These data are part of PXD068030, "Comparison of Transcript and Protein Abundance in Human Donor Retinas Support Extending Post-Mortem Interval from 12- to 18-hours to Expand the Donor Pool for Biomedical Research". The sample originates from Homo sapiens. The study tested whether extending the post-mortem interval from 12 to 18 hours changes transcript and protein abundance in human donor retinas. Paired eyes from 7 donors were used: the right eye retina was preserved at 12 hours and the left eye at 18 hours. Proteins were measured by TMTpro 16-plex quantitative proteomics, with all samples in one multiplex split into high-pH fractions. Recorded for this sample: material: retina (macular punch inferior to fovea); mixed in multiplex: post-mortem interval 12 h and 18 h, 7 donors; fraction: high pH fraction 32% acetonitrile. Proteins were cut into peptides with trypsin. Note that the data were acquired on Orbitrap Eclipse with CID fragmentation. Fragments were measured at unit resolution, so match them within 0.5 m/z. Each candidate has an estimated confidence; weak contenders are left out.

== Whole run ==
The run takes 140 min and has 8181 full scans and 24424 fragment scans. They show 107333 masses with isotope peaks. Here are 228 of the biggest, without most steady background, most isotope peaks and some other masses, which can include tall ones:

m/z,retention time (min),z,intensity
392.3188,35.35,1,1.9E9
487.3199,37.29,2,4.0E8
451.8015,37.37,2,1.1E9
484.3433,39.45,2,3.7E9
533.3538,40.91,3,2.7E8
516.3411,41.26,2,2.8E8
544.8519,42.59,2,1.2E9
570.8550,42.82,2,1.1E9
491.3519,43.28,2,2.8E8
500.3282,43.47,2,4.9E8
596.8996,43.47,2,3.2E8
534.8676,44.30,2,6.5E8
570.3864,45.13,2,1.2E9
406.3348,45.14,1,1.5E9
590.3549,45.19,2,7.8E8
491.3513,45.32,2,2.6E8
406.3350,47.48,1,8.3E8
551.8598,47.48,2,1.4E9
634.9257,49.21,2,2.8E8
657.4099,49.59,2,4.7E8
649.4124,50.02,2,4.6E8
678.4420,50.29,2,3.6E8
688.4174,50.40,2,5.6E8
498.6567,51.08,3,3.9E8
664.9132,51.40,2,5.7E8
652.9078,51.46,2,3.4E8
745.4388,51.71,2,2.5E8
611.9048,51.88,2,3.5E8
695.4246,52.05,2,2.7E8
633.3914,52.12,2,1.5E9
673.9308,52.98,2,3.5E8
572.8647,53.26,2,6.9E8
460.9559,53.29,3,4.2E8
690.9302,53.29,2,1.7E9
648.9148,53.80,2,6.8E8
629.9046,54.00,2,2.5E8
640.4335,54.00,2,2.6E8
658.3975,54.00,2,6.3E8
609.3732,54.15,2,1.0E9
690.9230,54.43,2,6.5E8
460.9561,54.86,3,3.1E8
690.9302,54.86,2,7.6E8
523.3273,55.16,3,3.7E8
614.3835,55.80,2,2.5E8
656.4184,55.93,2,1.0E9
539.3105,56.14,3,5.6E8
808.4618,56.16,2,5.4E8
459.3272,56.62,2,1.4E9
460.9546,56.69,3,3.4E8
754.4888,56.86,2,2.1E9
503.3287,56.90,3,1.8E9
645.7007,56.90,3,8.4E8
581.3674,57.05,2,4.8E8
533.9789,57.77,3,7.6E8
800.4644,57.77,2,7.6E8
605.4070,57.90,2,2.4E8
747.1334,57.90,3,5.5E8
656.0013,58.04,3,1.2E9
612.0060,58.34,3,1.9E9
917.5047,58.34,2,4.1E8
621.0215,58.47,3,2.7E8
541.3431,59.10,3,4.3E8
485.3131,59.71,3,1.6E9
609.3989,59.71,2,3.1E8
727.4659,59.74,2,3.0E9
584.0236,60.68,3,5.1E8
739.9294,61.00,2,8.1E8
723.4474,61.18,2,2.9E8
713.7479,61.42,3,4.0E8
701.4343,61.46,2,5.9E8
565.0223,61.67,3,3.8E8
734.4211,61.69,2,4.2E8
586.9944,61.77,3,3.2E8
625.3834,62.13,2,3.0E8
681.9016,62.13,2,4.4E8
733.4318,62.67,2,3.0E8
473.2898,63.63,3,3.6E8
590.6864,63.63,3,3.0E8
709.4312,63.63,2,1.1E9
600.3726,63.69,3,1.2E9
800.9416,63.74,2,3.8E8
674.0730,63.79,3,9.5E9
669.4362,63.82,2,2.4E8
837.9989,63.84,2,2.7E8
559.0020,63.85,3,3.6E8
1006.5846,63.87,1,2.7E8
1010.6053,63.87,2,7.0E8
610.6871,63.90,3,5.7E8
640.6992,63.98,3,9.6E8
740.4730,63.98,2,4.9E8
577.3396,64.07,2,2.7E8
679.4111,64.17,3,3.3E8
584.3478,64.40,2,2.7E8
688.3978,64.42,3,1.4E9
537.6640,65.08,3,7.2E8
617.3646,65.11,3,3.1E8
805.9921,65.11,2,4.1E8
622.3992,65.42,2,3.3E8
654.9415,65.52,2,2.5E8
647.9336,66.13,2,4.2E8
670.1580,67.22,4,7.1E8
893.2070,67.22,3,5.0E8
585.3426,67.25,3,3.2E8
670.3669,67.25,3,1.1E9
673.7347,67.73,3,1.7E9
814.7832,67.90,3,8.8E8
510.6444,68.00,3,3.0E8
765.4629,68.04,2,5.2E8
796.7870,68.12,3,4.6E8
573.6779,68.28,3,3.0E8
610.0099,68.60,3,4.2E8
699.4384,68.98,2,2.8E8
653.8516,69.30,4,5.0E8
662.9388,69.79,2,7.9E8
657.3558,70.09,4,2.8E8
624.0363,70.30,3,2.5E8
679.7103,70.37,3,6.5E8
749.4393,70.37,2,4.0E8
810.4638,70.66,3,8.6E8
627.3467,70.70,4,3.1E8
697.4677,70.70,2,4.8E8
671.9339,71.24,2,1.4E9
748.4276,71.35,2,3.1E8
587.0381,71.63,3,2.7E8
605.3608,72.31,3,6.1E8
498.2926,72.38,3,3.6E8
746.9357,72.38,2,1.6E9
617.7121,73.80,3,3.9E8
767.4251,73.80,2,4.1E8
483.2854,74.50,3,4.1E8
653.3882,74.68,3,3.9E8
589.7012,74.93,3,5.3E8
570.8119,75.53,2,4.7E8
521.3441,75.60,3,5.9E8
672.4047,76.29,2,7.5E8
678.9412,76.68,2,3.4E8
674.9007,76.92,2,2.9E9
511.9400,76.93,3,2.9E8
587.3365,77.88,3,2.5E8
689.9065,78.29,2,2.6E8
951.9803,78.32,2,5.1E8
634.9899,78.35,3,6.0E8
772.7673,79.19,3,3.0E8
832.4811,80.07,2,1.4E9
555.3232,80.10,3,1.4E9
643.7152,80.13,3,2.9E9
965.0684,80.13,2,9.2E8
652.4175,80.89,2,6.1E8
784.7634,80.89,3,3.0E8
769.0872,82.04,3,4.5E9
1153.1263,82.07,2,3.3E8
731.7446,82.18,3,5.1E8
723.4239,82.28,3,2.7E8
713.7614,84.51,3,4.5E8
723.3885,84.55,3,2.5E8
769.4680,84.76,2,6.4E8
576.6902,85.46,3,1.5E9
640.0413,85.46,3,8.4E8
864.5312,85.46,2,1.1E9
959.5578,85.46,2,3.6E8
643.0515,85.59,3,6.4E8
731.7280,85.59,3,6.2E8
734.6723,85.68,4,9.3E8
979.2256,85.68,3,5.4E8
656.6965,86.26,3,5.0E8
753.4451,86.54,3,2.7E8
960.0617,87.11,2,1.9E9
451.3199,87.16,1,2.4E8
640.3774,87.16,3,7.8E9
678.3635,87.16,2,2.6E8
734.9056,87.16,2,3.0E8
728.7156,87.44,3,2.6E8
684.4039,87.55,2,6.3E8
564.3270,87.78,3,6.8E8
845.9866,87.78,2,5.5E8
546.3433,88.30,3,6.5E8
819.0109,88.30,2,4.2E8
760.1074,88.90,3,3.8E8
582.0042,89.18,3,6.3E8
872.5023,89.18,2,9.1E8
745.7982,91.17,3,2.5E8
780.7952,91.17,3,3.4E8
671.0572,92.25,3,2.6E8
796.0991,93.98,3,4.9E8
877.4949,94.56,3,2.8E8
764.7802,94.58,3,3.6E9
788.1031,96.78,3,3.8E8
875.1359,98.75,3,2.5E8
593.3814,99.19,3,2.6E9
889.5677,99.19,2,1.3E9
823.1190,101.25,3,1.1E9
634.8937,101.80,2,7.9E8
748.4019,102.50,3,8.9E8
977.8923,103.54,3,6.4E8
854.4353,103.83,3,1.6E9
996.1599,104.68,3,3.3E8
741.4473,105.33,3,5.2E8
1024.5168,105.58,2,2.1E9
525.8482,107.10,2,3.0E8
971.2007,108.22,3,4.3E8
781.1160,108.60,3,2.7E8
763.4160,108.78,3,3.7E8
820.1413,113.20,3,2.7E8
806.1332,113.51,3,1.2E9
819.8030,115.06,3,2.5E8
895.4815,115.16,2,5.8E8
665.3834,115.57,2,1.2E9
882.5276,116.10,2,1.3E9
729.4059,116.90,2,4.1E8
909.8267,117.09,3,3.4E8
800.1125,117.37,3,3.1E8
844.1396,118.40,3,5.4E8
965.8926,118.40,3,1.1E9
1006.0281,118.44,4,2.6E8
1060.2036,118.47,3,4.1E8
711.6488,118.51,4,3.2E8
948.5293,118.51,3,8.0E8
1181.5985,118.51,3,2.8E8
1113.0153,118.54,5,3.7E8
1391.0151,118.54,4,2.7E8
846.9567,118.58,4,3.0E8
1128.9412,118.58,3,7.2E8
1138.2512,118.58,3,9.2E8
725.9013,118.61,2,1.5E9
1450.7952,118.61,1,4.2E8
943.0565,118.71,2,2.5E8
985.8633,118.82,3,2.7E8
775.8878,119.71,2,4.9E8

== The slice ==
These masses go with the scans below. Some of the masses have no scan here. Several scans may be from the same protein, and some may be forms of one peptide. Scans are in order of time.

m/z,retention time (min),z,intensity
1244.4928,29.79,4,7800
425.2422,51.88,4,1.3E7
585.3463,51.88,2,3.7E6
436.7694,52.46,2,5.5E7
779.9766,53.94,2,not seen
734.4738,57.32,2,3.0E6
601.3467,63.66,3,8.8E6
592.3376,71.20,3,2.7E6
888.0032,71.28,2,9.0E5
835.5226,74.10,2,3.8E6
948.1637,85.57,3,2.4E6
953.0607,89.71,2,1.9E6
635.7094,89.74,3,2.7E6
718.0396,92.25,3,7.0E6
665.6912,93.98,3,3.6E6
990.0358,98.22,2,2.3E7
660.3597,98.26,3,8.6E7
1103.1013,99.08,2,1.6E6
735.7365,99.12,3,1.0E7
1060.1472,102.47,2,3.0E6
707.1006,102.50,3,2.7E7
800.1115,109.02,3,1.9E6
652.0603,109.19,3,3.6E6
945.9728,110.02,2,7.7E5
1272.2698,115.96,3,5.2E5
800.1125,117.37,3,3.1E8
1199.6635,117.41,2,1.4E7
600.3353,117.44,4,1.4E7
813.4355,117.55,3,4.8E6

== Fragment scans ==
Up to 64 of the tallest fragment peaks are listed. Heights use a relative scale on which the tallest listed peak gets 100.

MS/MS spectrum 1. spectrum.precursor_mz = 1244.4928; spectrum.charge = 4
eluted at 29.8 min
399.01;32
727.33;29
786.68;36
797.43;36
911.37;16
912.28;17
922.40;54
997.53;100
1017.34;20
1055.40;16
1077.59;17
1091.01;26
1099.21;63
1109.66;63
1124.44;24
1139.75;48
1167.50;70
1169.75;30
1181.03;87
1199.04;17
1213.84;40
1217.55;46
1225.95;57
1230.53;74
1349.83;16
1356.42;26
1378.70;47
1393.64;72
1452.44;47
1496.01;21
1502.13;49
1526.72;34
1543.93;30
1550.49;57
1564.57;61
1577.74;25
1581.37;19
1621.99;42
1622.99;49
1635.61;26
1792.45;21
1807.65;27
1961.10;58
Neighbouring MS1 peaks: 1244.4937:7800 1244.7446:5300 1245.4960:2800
Candidates, best first: unassigned

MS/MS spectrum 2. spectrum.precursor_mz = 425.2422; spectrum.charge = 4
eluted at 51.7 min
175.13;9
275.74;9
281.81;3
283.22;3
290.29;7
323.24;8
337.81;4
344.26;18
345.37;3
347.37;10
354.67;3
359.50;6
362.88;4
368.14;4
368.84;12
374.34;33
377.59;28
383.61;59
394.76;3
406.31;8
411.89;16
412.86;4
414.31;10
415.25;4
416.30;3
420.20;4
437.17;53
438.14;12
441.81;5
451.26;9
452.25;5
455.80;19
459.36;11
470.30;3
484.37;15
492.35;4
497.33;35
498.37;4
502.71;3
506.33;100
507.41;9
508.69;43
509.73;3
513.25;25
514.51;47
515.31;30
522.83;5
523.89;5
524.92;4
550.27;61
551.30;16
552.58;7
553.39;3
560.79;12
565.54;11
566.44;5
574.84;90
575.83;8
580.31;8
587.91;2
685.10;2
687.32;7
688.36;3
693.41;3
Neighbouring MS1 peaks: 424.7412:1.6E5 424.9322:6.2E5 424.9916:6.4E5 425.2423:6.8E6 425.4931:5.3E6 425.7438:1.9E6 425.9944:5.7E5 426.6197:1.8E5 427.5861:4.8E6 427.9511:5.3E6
Candidates, best first: no confident match

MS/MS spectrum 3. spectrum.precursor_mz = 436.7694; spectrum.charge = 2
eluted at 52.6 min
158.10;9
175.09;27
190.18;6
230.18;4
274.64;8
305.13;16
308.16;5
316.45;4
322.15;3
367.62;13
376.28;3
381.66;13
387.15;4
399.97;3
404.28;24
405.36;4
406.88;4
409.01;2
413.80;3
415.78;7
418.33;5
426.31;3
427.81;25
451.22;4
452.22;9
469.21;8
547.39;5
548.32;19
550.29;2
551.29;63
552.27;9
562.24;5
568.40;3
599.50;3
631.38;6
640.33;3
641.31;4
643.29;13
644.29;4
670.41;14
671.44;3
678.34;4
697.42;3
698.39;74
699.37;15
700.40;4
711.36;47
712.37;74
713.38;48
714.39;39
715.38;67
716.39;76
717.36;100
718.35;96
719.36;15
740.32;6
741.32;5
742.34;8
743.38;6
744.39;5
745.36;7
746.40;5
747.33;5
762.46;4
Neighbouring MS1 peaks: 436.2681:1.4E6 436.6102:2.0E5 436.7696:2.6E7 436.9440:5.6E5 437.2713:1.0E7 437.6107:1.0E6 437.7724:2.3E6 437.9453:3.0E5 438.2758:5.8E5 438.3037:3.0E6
Candidates, best first: no confident match

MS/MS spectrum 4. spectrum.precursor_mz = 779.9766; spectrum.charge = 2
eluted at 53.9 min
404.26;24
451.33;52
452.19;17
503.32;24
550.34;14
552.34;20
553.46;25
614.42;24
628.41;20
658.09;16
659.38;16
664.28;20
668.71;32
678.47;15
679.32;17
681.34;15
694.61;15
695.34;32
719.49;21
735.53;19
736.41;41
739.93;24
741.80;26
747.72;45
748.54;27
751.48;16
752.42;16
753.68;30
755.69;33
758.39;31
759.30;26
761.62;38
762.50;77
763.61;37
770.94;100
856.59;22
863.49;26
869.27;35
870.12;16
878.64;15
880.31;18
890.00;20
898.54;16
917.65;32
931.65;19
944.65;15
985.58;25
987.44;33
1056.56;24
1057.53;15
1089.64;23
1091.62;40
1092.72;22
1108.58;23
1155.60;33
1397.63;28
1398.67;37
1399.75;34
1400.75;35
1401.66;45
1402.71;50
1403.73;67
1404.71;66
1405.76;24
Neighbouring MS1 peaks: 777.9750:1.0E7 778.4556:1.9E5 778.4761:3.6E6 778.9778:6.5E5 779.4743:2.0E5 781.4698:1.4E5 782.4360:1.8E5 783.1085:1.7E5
Candidates, best first:
#1 [TMTpro]-VVASGLNYK[TMTpro]	confident
Protein: NBAS subunit of NRZ tethering complex (NBAS, A2RRP1)
Fragment matches: 404.26 (b1) | 451.33 (y1) | 452.19 (y1 13C) | 503.32 (b2) | 614.42 (y2) | 770.94 (precursor-H2O++) | 898.54 (y5) | 985.58 (y6) | 1056.56 (y7) | 1057.53 (y7 13C) | 1108.58 (b8) | 1155.60 (y8)

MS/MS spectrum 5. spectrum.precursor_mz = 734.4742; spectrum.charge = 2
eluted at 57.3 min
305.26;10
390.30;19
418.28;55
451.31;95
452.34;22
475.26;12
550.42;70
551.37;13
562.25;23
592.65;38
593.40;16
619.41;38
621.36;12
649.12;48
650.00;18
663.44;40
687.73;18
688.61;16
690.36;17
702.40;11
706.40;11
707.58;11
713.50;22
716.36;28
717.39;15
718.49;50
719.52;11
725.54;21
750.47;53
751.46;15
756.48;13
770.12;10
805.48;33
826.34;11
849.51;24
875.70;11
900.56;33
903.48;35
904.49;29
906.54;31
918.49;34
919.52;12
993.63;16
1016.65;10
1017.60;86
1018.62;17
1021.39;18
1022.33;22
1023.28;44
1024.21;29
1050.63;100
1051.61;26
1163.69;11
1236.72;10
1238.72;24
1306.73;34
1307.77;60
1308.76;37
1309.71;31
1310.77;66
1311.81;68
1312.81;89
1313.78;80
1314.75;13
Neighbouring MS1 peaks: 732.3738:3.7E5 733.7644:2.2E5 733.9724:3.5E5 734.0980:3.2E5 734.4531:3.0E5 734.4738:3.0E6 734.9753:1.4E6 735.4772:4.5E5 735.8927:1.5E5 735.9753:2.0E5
Candidates, best first:
#1 [TMTpro]-IGSGVSIVK[TMTpro]	confident
Protein: 4'-phosphopantetheine phosphatase (PANK4, Q9NVE7)
Fragment matches: 390.30 (a1) | 418.28 (b1) | 451.31 (y1) | 452.34 (y1 13C) | 475.26 (b2) | 550.42 (y2) | 551.37 (y2 13C) | 562.25 (b3) | 619.41 (b4) | 663.44 (y3) | 718.49 (b5) | 719.52 (b5 13C) | 725.54 (precursor-H2O++) | 750.47 (y4) | 751.46 (y4 13C) | 805.48 (b6) | 849.51 (y5) | 900.56 (b7-H2O) | 906.54 (y6) | 918.49 (b7) | 919.52 (b7 13C) | 993.63 (y7) | 1017.60 (b8) | 1018.62 (b8 13C) | 1050.63 (y8) | 1051.61 (y8 13C)

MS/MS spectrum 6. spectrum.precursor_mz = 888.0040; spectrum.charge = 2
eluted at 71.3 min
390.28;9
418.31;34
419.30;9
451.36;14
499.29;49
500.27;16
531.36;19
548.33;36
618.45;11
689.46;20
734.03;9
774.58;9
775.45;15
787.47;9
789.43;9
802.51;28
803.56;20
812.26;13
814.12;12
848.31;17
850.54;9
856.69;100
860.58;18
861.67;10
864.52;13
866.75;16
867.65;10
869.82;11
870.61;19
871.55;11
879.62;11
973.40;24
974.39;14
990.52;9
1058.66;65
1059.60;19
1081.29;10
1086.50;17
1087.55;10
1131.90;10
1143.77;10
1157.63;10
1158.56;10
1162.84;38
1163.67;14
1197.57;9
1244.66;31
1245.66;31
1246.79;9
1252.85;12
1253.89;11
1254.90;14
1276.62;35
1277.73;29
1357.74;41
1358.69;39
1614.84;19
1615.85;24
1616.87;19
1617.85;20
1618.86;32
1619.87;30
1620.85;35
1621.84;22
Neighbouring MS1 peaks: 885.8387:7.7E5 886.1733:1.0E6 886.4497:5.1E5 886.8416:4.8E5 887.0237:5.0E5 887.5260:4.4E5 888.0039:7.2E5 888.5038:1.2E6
Candidates, best first:
#1 [TMTpro]-IISALSGGSADLGGPR	fairly confident
Protein: NBAS subunit of NRZ tethering complex (NBAS, A2RRP1)
Fragment matches: 390.28 (a1) | 418.31 (b1) | 419.30 (b1 13C) | 499.29 (y5) | 500.27 (y5 13C) | 531.36 (b2) | 618.45 (b3) | 689.46 (b4) | 774.58 (a5) | 802.51 (b5) | 973.40 (y11) | 974.39 (y11 13C) | 1086.50 (y12) | 1087.55 (y12 13C) | 1143.77 (b10-H2O) | 1157.63 (y13) | 1244.66 (y14) | 1276.62 (b11) | 1277.73 (b11 13C) | 1357.74 (y15) | 1358.69 (y15 13C)

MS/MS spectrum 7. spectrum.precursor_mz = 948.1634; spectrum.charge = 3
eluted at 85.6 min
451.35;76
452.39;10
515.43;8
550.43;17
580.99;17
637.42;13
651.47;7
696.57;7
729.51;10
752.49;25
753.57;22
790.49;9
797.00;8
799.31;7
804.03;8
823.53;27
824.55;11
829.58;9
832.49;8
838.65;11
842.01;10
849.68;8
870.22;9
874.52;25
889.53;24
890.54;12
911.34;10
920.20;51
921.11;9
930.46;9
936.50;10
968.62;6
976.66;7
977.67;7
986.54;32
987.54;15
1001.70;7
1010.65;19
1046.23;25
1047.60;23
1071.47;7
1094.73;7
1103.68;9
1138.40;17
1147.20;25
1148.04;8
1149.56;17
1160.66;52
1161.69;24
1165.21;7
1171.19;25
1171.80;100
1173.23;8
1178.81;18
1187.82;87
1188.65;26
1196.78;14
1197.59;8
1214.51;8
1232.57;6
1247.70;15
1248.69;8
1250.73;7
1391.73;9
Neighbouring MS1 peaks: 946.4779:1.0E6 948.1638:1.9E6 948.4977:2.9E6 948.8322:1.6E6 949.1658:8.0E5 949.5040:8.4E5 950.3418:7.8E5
Candidates, best first:
#1 [TMTpro]-GLEWVSAISGSGGSTYYADSVK[TMTpro]	confident
Protein: Immunoglobulin heavy variable 3-23 (IGHV3-23, P01764)
Fragment matches: 451.35 (y1) | 452.39 (y1 13C) | 550.43 (y2) | 637.42 (y3) | 696.57 (b11++) | 752.49 (y4) | 790.49 (b4) | 797.00 (b14++) | 823.53 (y5) | 824.55 (y5 13C) | 838.65 (b15-H2O++) | 842.01 (y14++) | 889.53 (b5) | 890.54 (b5 13C) | 920.20 (b16-H2O++) | 976.66 (b6) | 986.54 (y6) | 987.54 (y6 13C) | 1001.70 (b17-H2O++) | 1010.65 (b17++) | 1046.23 (b18++) | 1047.60 (b7) | 1094.73 (b19-H2O++) | 1103.68 (b19++) | 1147.20 (b20++) | 1149.56 (y7) | 1160.66 (b8) | 1161.69 (b8 13C) | 1187.82 (b21-H2O++) | 1196.78 (b21++) | 1247.70 (b9) | 1248.69 (b9 13C) | 1250.73 (y8) | 1391.73 (b11)

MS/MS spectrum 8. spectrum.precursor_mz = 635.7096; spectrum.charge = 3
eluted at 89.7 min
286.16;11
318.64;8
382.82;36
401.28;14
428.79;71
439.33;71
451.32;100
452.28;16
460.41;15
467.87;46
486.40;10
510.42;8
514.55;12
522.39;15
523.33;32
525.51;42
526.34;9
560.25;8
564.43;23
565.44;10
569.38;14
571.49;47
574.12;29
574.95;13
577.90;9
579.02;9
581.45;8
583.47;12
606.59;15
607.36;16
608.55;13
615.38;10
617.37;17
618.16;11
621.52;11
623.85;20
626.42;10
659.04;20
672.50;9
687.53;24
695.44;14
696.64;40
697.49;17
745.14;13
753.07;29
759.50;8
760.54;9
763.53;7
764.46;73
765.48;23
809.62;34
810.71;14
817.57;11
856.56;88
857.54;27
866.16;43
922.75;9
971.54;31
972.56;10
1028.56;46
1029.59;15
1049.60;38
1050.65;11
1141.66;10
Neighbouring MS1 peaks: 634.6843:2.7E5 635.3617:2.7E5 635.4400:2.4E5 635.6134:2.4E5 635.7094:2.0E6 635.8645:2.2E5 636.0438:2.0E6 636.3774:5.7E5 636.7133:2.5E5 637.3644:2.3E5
Candidates, best first:
#1 [TMTpro]-FALQLGDPSTGLLIR	confident
Protein: tRNA 2'-phosphotransferase 1 (TRPT1, Q86TN4)
Fragment matches: 401.28 (y3) | 428.79 (y8++) | 486.40 (y9++) | 523.33 (b2) | 525.51 (b7++) | 571.49 (y5 or y11++) | 574.12 (b8++) | 617.37 (b9++) | 659.04 (b10-H2O++) | 672.50 (y6) | 687.53 (b11-H2O++) | 696.64 (b11++) | 753.07 (b12++) | 759.50 (y7) | 764.46 (b4) | 765.48 (b4 13C) | 809.62 (b13++) | 856.56 (y8) | 857.54 (y8 13C) | 866.16 (b14++) | 971.54 (y9) | 972.56 (y9 13C) | 1028.56 (y10) | 1029.59 (y10 13C) | 1049.60 (b7) | 1050.65 (b7 13C) | 1141.66 (y11)

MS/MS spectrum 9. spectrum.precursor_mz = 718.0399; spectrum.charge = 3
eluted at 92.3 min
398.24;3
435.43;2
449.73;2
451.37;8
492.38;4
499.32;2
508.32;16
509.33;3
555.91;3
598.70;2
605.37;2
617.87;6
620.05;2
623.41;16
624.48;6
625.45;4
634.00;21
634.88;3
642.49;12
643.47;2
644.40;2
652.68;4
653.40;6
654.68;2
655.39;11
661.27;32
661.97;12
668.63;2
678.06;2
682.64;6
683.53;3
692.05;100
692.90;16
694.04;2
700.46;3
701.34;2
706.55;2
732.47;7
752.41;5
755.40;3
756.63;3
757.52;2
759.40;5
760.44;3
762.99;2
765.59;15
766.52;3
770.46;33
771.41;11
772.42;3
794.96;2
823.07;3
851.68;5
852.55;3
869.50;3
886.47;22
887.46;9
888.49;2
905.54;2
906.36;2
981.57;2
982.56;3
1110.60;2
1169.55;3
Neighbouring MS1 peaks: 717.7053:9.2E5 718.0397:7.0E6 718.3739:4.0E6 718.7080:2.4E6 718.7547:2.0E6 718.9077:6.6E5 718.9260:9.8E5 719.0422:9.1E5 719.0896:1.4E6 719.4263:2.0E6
Candidates, best first:
#1 [TMTpro]-TSDFMPWNVFDGK[TMTpro]	confident
Protein: Constitutive coactivator of peroxisome proliferator-activated receptor gamma (FAM120B, Q96EK7)
Fragment matches: 451.37 (y1) | 508.32 (y2) | 509.33 (y2 13C) | 605.37 (y3-H2O) | 623.41 (y3) | 624.48 (y3 13C) | 634.00 (y8++) | 642.49 (b8++) | 692.05 (b9++) | 752.41 (y4-H2O) | 755.40 (b4) | 765.59 (b10++) | 770.46 (y4) | 771.41 (y4 13C) | 823.07 (b11++) | 869.50 (y5) | 886.47 (b5) | 887.46 (b5 13C) | 1169.55 (b7)

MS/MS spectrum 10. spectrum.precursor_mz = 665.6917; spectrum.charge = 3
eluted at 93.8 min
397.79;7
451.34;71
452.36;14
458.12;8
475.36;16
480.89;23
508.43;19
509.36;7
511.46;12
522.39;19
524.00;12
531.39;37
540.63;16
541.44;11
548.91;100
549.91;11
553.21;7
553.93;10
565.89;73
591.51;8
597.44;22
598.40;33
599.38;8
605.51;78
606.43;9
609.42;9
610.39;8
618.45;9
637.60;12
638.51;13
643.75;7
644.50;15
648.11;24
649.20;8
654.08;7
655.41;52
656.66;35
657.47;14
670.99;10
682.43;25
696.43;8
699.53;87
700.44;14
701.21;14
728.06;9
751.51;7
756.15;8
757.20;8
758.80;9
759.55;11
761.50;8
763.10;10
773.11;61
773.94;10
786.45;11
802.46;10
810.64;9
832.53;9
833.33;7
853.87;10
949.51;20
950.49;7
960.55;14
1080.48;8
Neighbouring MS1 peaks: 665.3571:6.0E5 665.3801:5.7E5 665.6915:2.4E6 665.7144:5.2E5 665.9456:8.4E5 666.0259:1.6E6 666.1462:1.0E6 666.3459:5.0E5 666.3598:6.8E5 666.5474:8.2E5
Candidates, best first:
#1 [TMTpro]-FDDPGLMLM[Oxidation]GFK[TMTpro]	leaning
#2 [TMTpro]-FDDPGLM[Oxidation]LMGFK[TMTpro]	doubtful
Protein: X-ray repair cross-complementing protein 6 (XRCC6, P12956)
Fragment matches (best match): 451.34 (y1) | 475.36 (b6++) | 524.00 (y6++) | 597.44 (b8++) | 598.40 (y2) | 599.38 (y2 13C) | 655.41 (y3) | 670.99 (b9++) | 682.43 (b3) | 699.53 (b10++) | 773.11 (b11++) | 802.46 (y4) | 949.51 (b6) | 950.49 (b6 13C) | 1080.48 (b7)

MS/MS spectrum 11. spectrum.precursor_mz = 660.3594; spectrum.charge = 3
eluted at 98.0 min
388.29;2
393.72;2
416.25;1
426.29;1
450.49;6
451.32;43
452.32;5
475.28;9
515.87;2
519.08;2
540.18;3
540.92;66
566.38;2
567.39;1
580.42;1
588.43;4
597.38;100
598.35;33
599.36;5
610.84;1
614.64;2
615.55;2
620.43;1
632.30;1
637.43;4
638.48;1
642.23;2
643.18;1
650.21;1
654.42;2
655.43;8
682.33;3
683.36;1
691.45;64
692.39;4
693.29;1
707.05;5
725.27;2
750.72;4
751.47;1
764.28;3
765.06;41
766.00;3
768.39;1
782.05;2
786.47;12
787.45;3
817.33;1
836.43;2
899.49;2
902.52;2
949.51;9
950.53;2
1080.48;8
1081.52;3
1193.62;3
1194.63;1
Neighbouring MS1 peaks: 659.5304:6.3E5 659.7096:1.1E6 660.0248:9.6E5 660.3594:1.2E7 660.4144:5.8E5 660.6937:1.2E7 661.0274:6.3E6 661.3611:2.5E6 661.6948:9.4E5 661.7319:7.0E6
Candidates, best first:
#1 [TMTpro]-FDDPGLMLMGFK[TMTpro]	confident
Protein: X-ray repair cross-complementing protein 6 (XRCC6, P12956)
Fragment matches: 450.49 (y5++) | 451.32 (y1) | 452.32 (b1) | 475.28 (b6++) | 540.92 (b7++) | 588.43 (b8-H2O++) | 597.38 (b8++) | 598.35 (y2) | 599.36 (y2 13C) | 637.43 (y3-H2O) | 638.48 (y3-H2O 13C) | 655.43 (y3) | 682.33 (b3) | 683.36 (b3 13C) | 691.45 (b10++) | 707.05 (y10++) | 765.06 (b11++) | 786.47 (y4) | 787.45 (y4 13C) | 949.51 (b6) | 950.53 (b6 13C) | 1080.48 (b7) | 1081.52 (b7 13C) | 1193.62 (b8) | 1194.63 (b8 13C)

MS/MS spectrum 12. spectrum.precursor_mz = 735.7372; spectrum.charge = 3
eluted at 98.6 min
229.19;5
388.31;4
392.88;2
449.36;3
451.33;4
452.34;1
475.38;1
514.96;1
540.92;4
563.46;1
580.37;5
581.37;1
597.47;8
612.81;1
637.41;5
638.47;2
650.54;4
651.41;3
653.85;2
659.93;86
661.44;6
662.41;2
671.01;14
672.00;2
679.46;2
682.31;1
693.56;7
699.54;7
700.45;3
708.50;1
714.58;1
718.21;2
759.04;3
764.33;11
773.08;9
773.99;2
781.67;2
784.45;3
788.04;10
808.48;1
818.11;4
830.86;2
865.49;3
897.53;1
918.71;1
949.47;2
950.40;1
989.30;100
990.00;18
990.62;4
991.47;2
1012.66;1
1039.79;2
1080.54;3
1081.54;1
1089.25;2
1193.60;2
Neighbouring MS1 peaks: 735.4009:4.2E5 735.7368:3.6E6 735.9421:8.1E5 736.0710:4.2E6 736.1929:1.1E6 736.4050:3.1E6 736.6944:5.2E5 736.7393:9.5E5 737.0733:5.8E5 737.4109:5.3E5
Against scan 11, this peptide measures about 226.13 Da heavier. Shared peaks include scan 11's b6, b7, b7++ and b8++.
Candidates, best first:
#1 [TMTpro]-FDDPGLMLM[Oxidation]GFK[TMTpro]PL	confident
Protein: X-ray repair cross-complementing protein 6 (XRCC6, P12956)
Fragment matches: 229.19 (y2) | 540.92 (b7++) | 597.47 (b8++) | 659.93 (b12+++) | 661.44 (y3) | 662.41 (y3 13C) | 671.01 (b9++) | 699.54 (b10++) | 764.33 (b11-H2O++ or b11-NH3++) | 773.08 (b11++) | 865.49 (y5) | 949.47 (b6) | 950.40 (b6 13C) | 989.30 (b12++) | 1080.54 (b7) | 1081.54 (b7 13C)

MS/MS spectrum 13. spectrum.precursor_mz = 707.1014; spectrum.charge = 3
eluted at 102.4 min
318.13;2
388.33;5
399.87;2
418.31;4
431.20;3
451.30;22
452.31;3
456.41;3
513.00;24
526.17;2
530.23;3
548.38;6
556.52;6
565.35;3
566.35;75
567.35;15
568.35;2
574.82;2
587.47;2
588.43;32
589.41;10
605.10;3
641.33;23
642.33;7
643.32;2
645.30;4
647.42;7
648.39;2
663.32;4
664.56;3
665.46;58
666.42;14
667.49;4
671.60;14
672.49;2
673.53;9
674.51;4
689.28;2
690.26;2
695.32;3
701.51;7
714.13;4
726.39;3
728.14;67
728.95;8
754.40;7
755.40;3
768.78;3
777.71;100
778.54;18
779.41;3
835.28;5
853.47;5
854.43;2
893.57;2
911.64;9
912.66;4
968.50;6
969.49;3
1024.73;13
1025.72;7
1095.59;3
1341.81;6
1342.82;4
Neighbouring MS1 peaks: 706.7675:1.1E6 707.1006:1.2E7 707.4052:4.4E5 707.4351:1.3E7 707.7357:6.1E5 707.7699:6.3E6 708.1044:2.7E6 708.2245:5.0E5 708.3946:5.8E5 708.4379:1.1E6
Candidates, best first:
#1 [TMTpro]-LGLIPLISDDIVDK[TMTpro]	confident
Protein: DNA-directed RNA polymerase II subunit RPB3 (POLR2C, P19387)
Fragment matches: 418.31 (b1) | 451.30 (y1) | 452.31 (y1 13C) | 513.00 (b7++) | 556.52 (b8++) | 566.35 (y2) | 567.35 (y2 13C) | 588.43 (b3) | 589.41 (b3 13C) | 647.42 (y3-H2O) | 665.46 (y3) | 666.42 (y3 13C) | 671.60 (b10++) | 673.53 (a4) | 701.51 (b4) | 728.14 (b11++) | 777.71 (b12++) | 778.54 (y4) | 779.41 (y4 13C) | 893.57 (y5) | 911.64 (b6) | 912.66 (b6 13C) | 1024.73 (b7) | 1025.72 (b7 13C) | 1095.59 (y7) | 1341.81 (b10) | 1342.82 (b10 13C)

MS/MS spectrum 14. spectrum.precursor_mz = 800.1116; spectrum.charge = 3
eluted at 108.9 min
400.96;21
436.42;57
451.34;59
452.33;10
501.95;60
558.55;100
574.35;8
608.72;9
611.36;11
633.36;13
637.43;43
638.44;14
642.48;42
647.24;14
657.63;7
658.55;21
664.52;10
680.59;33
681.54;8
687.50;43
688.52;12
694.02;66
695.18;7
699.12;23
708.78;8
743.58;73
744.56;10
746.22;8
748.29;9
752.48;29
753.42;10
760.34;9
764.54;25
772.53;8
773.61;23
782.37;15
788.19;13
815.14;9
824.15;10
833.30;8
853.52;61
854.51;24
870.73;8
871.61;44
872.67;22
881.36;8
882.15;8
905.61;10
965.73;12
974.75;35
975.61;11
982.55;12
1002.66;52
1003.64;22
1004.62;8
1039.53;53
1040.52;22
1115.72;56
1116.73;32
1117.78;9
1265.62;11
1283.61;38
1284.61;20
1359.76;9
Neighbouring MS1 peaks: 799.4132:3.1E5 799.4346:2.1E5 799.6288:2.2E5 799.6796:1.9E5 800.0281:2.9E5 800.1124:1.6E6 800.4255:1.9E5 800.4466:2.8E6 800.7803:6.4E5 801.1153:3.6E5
Candidates, best first:
#1 [TMTpro]-VLGILAMIDEGETDWK[TMTpro]	confident
Protein: Inorganic pyrophosphatase (PPA1, Q15181)
Fragment matches: 400.96 (b5++) | 436.42 (b6++) | 451.34 (y1) | 452.33 (y1 13C) | 501.95 (b7++) | 558.55 (b8++) | 574.35 (b3) | 633.36 (y8-H2O++) | 637.43 (y2) | 638.44 (y2 13C) | 642.48 (y8++) | 680.59 (b10++) | 687.50 (b4) | 688.52 (b4 13C) | 699.12 (y9++) | 708.78 (b11++) | 752.48 (y3) | 753.42 (y3 13C) | 764.54 (y10++ or b12-H2O++) | 772.53 (a5) | 773.61 (b12++) | 815.14 (b13-H2O++) | 824.15 (b13++) | 853.52 (y4) | 854.51 (y4 13C) | 871.61 (b6) | 872.67 (b6 13C) | 881.36 (b14++) | 965.73 (b15-H2O++) | 974.75 (b15++) | 982.55 (y5) | 1002.66 (b7) | 1003.64 (b7 13C) | 1039.53 (y6) | 1040.52 (y6 13C) | 1115.72 (b8) | 1116.73 (b8 13C) | 1265.62 (y8-H2O) | 1283.61 (y8) | 1284.61 (y8 13C) | 1359.76 (b10)

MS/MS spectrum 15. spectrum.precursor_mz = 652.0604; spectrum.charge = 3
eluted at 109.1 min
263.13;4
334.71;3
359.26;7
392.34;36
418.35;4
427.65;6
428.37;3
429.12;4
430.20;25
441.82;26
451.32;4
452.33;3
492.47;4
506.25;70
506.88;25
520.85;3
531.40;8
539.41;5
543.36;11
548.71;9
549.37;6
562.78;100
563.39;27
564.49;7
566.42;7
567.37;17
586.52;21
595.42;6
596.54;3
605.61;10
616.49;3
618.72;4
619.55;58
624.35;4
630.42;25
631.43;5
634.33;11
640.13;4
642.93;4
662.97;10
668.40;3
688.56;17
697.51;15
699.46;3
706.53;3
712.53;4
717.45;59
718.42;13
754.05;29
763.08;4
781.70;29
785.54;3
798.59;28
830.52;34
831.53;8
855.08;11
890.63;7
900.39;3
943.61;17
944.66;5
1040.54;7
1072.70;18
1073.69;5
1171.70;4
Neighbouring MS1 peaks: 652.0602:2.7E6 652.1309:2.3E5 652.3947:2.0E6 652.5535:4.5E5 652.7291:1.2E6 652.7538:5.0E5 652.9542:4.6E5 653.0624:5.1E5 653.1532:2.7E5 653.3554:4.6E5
Candidates, best first:
#1 [TMTpro]-ILHDVELLSSLALAR	confident
Protein: Alpha-mannosidase 2C1 (MAN2C1, Q9NTJ4)
Fragment matches: 334.71 (b3++) | 392.34 (b4++) | 418.35 (b1) | 430.20 (y4) | 441.82 (b5++) | 506.25 (b6++) | 531.40 (b2) | 543.36 (y5) | 562.78 (b7++) | 586.52 (y11++) | 619.55 (b8++) | 630.42 (y6) | 631.43 (y6 13C) | 662.97 (b9++) | 668.40 (b3) | 697.51 (b10-H2O++) | 699.46 (y7-H2O) | 706.53 (b10++) | 712.53 (y13++) | 717.45 (y7) | 718.42 (y7 13C) | 754.05 (b11-H2O++) | 763.08 (b11++) | 798.59 (b12++) | 830.52 (y8) | 831.53 (y8 13C) | 855.08 (b13++) | 890.63 (b14++) | 943.61 (y9) | 944.66 (y9 13C) | 1072.70 (y10) | 1073.69 (y10 13C) | 1171.70 (y11)

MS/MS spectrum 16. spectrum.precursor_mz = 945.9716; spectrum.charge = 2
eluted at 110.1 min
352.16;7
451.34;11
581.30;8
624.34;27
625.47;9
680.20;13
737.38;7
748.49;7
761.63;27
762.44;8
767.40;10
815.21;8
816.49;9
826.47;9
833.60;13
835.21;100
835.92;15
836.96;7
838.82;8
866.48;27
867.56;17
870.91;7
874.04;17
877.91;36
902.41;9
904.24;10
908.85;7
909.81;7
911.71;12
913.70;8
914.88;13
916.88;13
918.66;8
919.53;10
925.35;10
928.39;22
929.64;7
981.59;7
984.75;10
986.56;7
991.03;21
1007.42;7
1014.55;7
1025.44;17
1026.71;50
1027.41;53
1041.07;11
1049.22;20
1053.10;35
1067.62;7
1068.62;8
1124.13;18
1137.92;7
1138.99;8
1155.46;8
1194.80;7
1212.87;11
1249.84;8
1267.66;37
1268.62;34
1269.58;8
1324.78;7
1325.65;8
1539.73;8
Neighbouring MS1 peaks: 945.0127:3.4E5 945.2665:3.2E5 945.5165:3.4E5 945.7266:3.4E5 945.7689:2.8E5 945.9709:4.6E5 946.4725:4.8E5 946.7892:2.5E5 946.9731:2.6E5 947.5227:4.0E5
Candidates, best first:
#1 [TMTpro]-FEWVGGSSIGGGTFW	confident
Protein: 4'-phosphopantetheine phosphatase (PANK4, Q9NVE7)
Fragment matches: 352.16 (y2) | 581.30 (b2) | 624.34 (y6) | 625.47 (y6 13C) | 737.38 (y7) | 767.40 (b3) | 866.48 (b4) | 867.56 (b4 13C) | 1007.42 (y11-H2O) | 1025.44 (y11) | 1067.62 (b7) | 1267.66 (b9) | 1268.62 (b9 13C) | 1324.78 (b10) | 1325.65 (b10 13C) | 1539.73 (b13)

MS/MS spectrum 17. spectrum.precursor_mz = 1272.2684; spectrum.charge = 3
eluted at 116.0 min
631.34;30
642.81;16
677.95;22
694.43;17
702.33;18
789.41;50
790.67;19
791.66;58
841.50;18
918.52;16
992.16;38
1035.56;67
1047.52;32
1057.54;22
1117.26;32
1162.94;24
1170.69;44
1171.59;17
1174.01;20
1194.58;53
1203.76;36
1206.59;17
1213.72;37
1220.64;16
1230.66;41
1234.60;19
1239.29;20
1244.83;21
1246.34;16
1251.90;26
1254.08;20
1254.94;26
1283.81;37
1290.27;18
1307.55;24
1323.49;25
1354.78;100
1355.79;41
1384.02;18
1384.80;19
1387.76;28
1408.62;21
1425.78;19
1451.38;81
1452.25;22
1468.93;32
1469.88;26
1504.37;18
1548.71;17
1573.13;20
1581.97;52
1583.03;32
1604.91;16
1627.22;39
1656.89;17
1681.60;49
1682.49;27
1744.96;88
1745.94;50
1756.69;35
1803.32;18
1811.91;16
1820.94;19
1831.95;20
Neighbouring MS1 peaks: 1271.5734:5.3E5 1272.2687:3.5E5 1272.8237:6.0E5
Candidates, best first:
#1 [TMTpro]-EFIFSELLANLYSC[Carbamidomethyl]GDQNTLM[Oxidation]EESAEQAQR with an M+1 precursor	fairly confident
Protein: Dynamin-1 (DNM1, Q05193)
Fragment matches: 631.34 (y5) | 677.95 (b9++) | 694.43 (b3) | 702.33 (y6) | 789.41 (y7) | 791.66 (b11++) | 841.50 (b4) | 918.52 (y8) | 992.16 (y17++) | 1035.56 (y18++) | 1047.52 (y9) | 1057.54 (b6) | 1117.26 (y19++) | 1170.69 (b7) | 1171.59 (b7 13C) | 1194.58 (y10) | 1203.76 (b18++) | 1230.66 (y21++) | 1254.08 (b19++) | 1283.81 (b8) | 1307.55 (y11) | 1354.78 (b9) | 1355.79 (b9 13C) | 1408.62 (y12) | 1468.93 (b10) | 1469.88 (b10 13C) | 1504.37 (b23-H2O++) | 1581.97 (b11) | 1583.03 (b11 13C) | 1656.89 (b26++) | 1744.96 (b12) | 1745.94 (b12 13C) | 1756.69 (b28++) | 1831.95 (b13)

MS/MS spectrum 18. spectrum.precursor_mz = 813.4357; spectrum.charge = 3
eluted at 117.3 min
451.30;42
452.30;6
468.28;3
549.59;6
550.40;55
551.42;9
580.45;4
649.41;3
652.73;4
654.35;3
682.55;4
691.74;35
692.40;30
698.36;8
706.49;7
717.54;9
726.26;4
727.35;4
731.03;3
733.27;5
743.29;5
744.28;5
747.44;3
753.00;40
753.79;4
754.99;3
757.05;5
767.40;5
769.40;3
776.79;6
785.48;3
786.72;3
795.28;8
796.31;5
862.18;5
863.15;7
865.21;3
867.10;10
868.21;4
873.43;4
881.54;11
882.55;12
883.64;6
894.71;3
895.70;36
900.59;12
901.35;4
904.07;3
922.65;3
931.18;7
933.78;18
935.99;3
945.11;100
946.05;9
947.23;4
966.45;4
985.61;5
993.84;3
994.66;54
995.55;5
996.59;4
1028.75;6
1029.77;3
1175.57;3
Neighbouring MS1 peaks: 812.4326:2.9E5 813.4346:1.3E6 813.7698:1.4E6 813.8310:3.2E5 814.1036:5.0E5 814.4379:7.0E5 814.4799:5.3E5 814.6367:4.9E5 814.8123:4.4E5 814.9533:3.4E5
Candidates, best first:
#1 [TMTpro]-YWLTC[Carbamidomethyl]FEEALDGVVK[TMTpro]	confident
Protein: 4'-phosphopantetheine phosphatase (PANK4, Q9NVE7)
Fragment matches: 451.30 (y1) | 452.30 (y1 13C) | 468.28 (b1) | 550.40 (y2) | 551.42 (y2 13C) | 649.41 (y3) | 654.35 (b2) | 706.49 (y4) | 717.54 (b8++) | 753.00 (b9++) | 767.40 (b3) | 867.10 (b11++) | 895.70 (b12++) | 945.11 (b13++) | 994.66 (b14++) | 1175.57 (b6)

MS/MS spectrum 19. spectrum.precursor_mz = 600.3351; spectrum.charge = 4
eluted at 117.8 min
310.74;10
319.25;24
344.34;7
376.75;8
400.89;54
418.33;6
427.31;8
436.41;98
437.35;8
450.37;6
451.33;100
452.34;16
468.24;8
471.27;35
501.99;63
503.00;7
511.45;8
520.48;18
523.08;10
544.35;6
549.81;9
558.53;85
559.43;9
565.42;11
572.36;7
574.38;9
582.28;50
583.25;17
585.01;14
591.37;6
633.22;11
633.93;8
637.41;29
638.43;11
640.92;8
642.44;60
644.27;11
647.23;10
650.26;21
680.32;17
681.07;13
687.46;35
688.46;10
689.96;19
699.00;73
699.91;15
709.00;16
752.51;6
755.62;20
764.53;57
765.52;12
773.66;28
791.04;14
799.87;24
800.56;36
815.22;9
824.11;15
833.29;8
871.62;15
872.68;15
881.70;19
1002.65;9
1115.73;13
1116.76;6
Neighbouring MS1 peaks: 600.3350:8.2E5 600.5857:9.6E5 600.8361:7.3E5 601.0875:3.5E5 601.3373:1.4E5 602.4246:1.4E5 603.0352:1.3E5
Same neutral mass as scan 14, in a different charge state, but 9 min later. Shared peaks include scan 14's b12++, b13++, b14++, y1, y2, y3, y8++ and y9++.
Candidates, best first:
#1 [TMTpro]-VLGILAMIDEGETDWK[TMTpro]	confident
Protein: Inorganic pyrophosphatase (PPA1, Q15181)
Fragment matches: 319.25 (y2++) | 376.75 (y3++) | 400.89 (b5++) | 436.41 (b6++) | 451.33 (y1) | 452.34 (y1 13C) | 501.99 (b7++) | 520.48 (y6++) | 558.53 (b8++) | 574.38 (b3) | 585.01 (y7++) | 637.41 (y2) | 638.43 (y2 13C) | 642.44 (y8++) | 680.32 (b10++) | 687.46 (b4) | 688.46 (b4 13C) | 699.00 (y9++) | 709.00 (b11++) | 752.51 (y3) | 764.53 (y10++) | 773.66 (b12++) | 791.04 (y11-H2O++) | 799.87 (y11++) | 800.56 (b5) | 824.11 (b13++) | 871.62 (b6) | 872.68 (b14-H2O++) | 881.70 (b14++) | 1002.65 (b7) | 1115.73 (b8) | 1116.76 (b8 13C)

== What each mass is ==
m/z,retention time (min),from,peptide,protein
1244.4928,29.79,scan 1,no label,-
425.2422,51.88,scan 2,no label,-
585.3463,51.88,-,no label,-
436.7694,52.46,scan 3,no label,-
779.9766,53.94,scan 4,[TMTpro]-VVASGLNYK[TMTpro],NBAS
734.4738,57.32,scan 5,[TMTpro]-IGSGVSIVK[TMTpro],PANK4
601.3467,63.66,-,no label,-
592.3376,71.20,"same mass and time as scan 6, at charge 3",[TMTpro]-IISALSGGSADLGGPR,NBAS
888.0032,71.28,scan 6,[TMTpro]-IISALSGGSADLGGPR,NBAS
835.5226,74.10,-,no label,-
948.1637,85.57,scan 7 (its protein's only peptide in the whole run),[TMTpro]-GLEWVSAISGSGGSTYYADSVK[TMTpro],IGHV3-23 (rests on one peptide)
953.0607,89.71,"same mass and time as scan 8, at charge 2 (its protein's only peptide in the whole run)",[TMTpro]-FALQLGDPSTGLLIR,TRPT1 (rests on one peptide)
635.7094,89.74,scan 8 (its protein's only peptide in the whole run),[TMTpro]-FALQLGDPSTGLLIR,TRPT1 (rests on one peptide)
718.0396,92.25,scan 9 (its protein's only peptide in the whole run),[TMTpro]-TSDFMPWNVFDGK[TMTpro],FAM120B (rests on one peptide)
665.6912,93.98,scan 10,[TMTpro]-FDDPGLMLM[Oxidation]GFK[TMTpro] (site uncertain),XRCC6
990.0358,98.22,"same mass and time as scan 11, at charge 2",[TMTpro]-FDDPGLMLMGFK[TMTpro],XRCC6
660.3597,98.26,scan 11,[TMTpro]-FDDPGLMLMGFK[TMTpro],XRCC6
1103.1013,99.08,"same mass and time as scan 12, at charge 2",[TMTpro]-FDDPGLMLM[Oxidation]GFK[TMTpro]PL,XRCC6
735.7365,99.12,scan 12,[TMTpro]-FDDPGLMLM[Oxidation]GFK[TMTpro]PL,XRCC6
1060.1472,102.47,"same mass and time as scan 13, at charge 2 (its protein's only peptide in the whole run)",[TMTpro]-LGLIPLISDDIVDK[TMTpro],POLR2C (rests on one peptide)
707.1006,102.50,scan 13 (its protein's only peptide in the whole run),[TMTpro]-LGLIPLISDDIVDK[TMTpro],POLR2C (rests on one peptide)
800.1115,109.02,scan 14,[TMTpro]-VLGILAMIDEGETDWK[TMTpro],PPA1
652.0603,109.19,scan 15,[TMTpro]-ILHDVELLSSLALAR,MAN2C1
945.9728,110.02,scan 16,[TMTpro]-FEWVGGSSIGGGTFW,PANK4
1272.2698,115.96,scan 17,[TMTpro]-EFIFSELLANLYSC[Carbamidomethyl]GDQNTLM[Oxidation]EESAEQAQR with an M+1 precursor,DNM1
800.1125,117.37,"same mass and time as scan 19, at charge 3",[TMTpro]-VLGILAMIDEGETDWK[TMTpro],PPA1
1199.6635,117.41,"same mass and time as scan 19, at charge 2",[TMTpro]-VLGILAMIDEGETDWK[TMTpro],PPA1
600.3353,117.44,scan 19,[TMTpro]-VLGILAMIDEGETDWK[TMTpro],PPA1
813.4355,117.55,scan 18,[TMTpro]-YWLTC[Carbamidomethyl]FEEALDGVVK[TMTpro],PANK4

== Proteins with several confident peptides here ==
- Scans 4 and 6: 2 peptides of NBAS subunit of NRZ tethering complex (NBAS, A2RRP1). These scans cover residues 1793-1801 and 2044-2059 of its 2371 residues.
- Scans 5, 16 and 18: 3 peptides of 4'-phosphopantetheine phosphatase (PANK4, Q9NVE7). These scans cover residues 194-202, 209-223 and 447-461 of its 773 residues.
- Scans 10, 11 and 12: 2 peptides of X-ray repair cross-complementing protein 6 (XRCC6, P12956). These scans cover residues 340-353 of its 609 residues.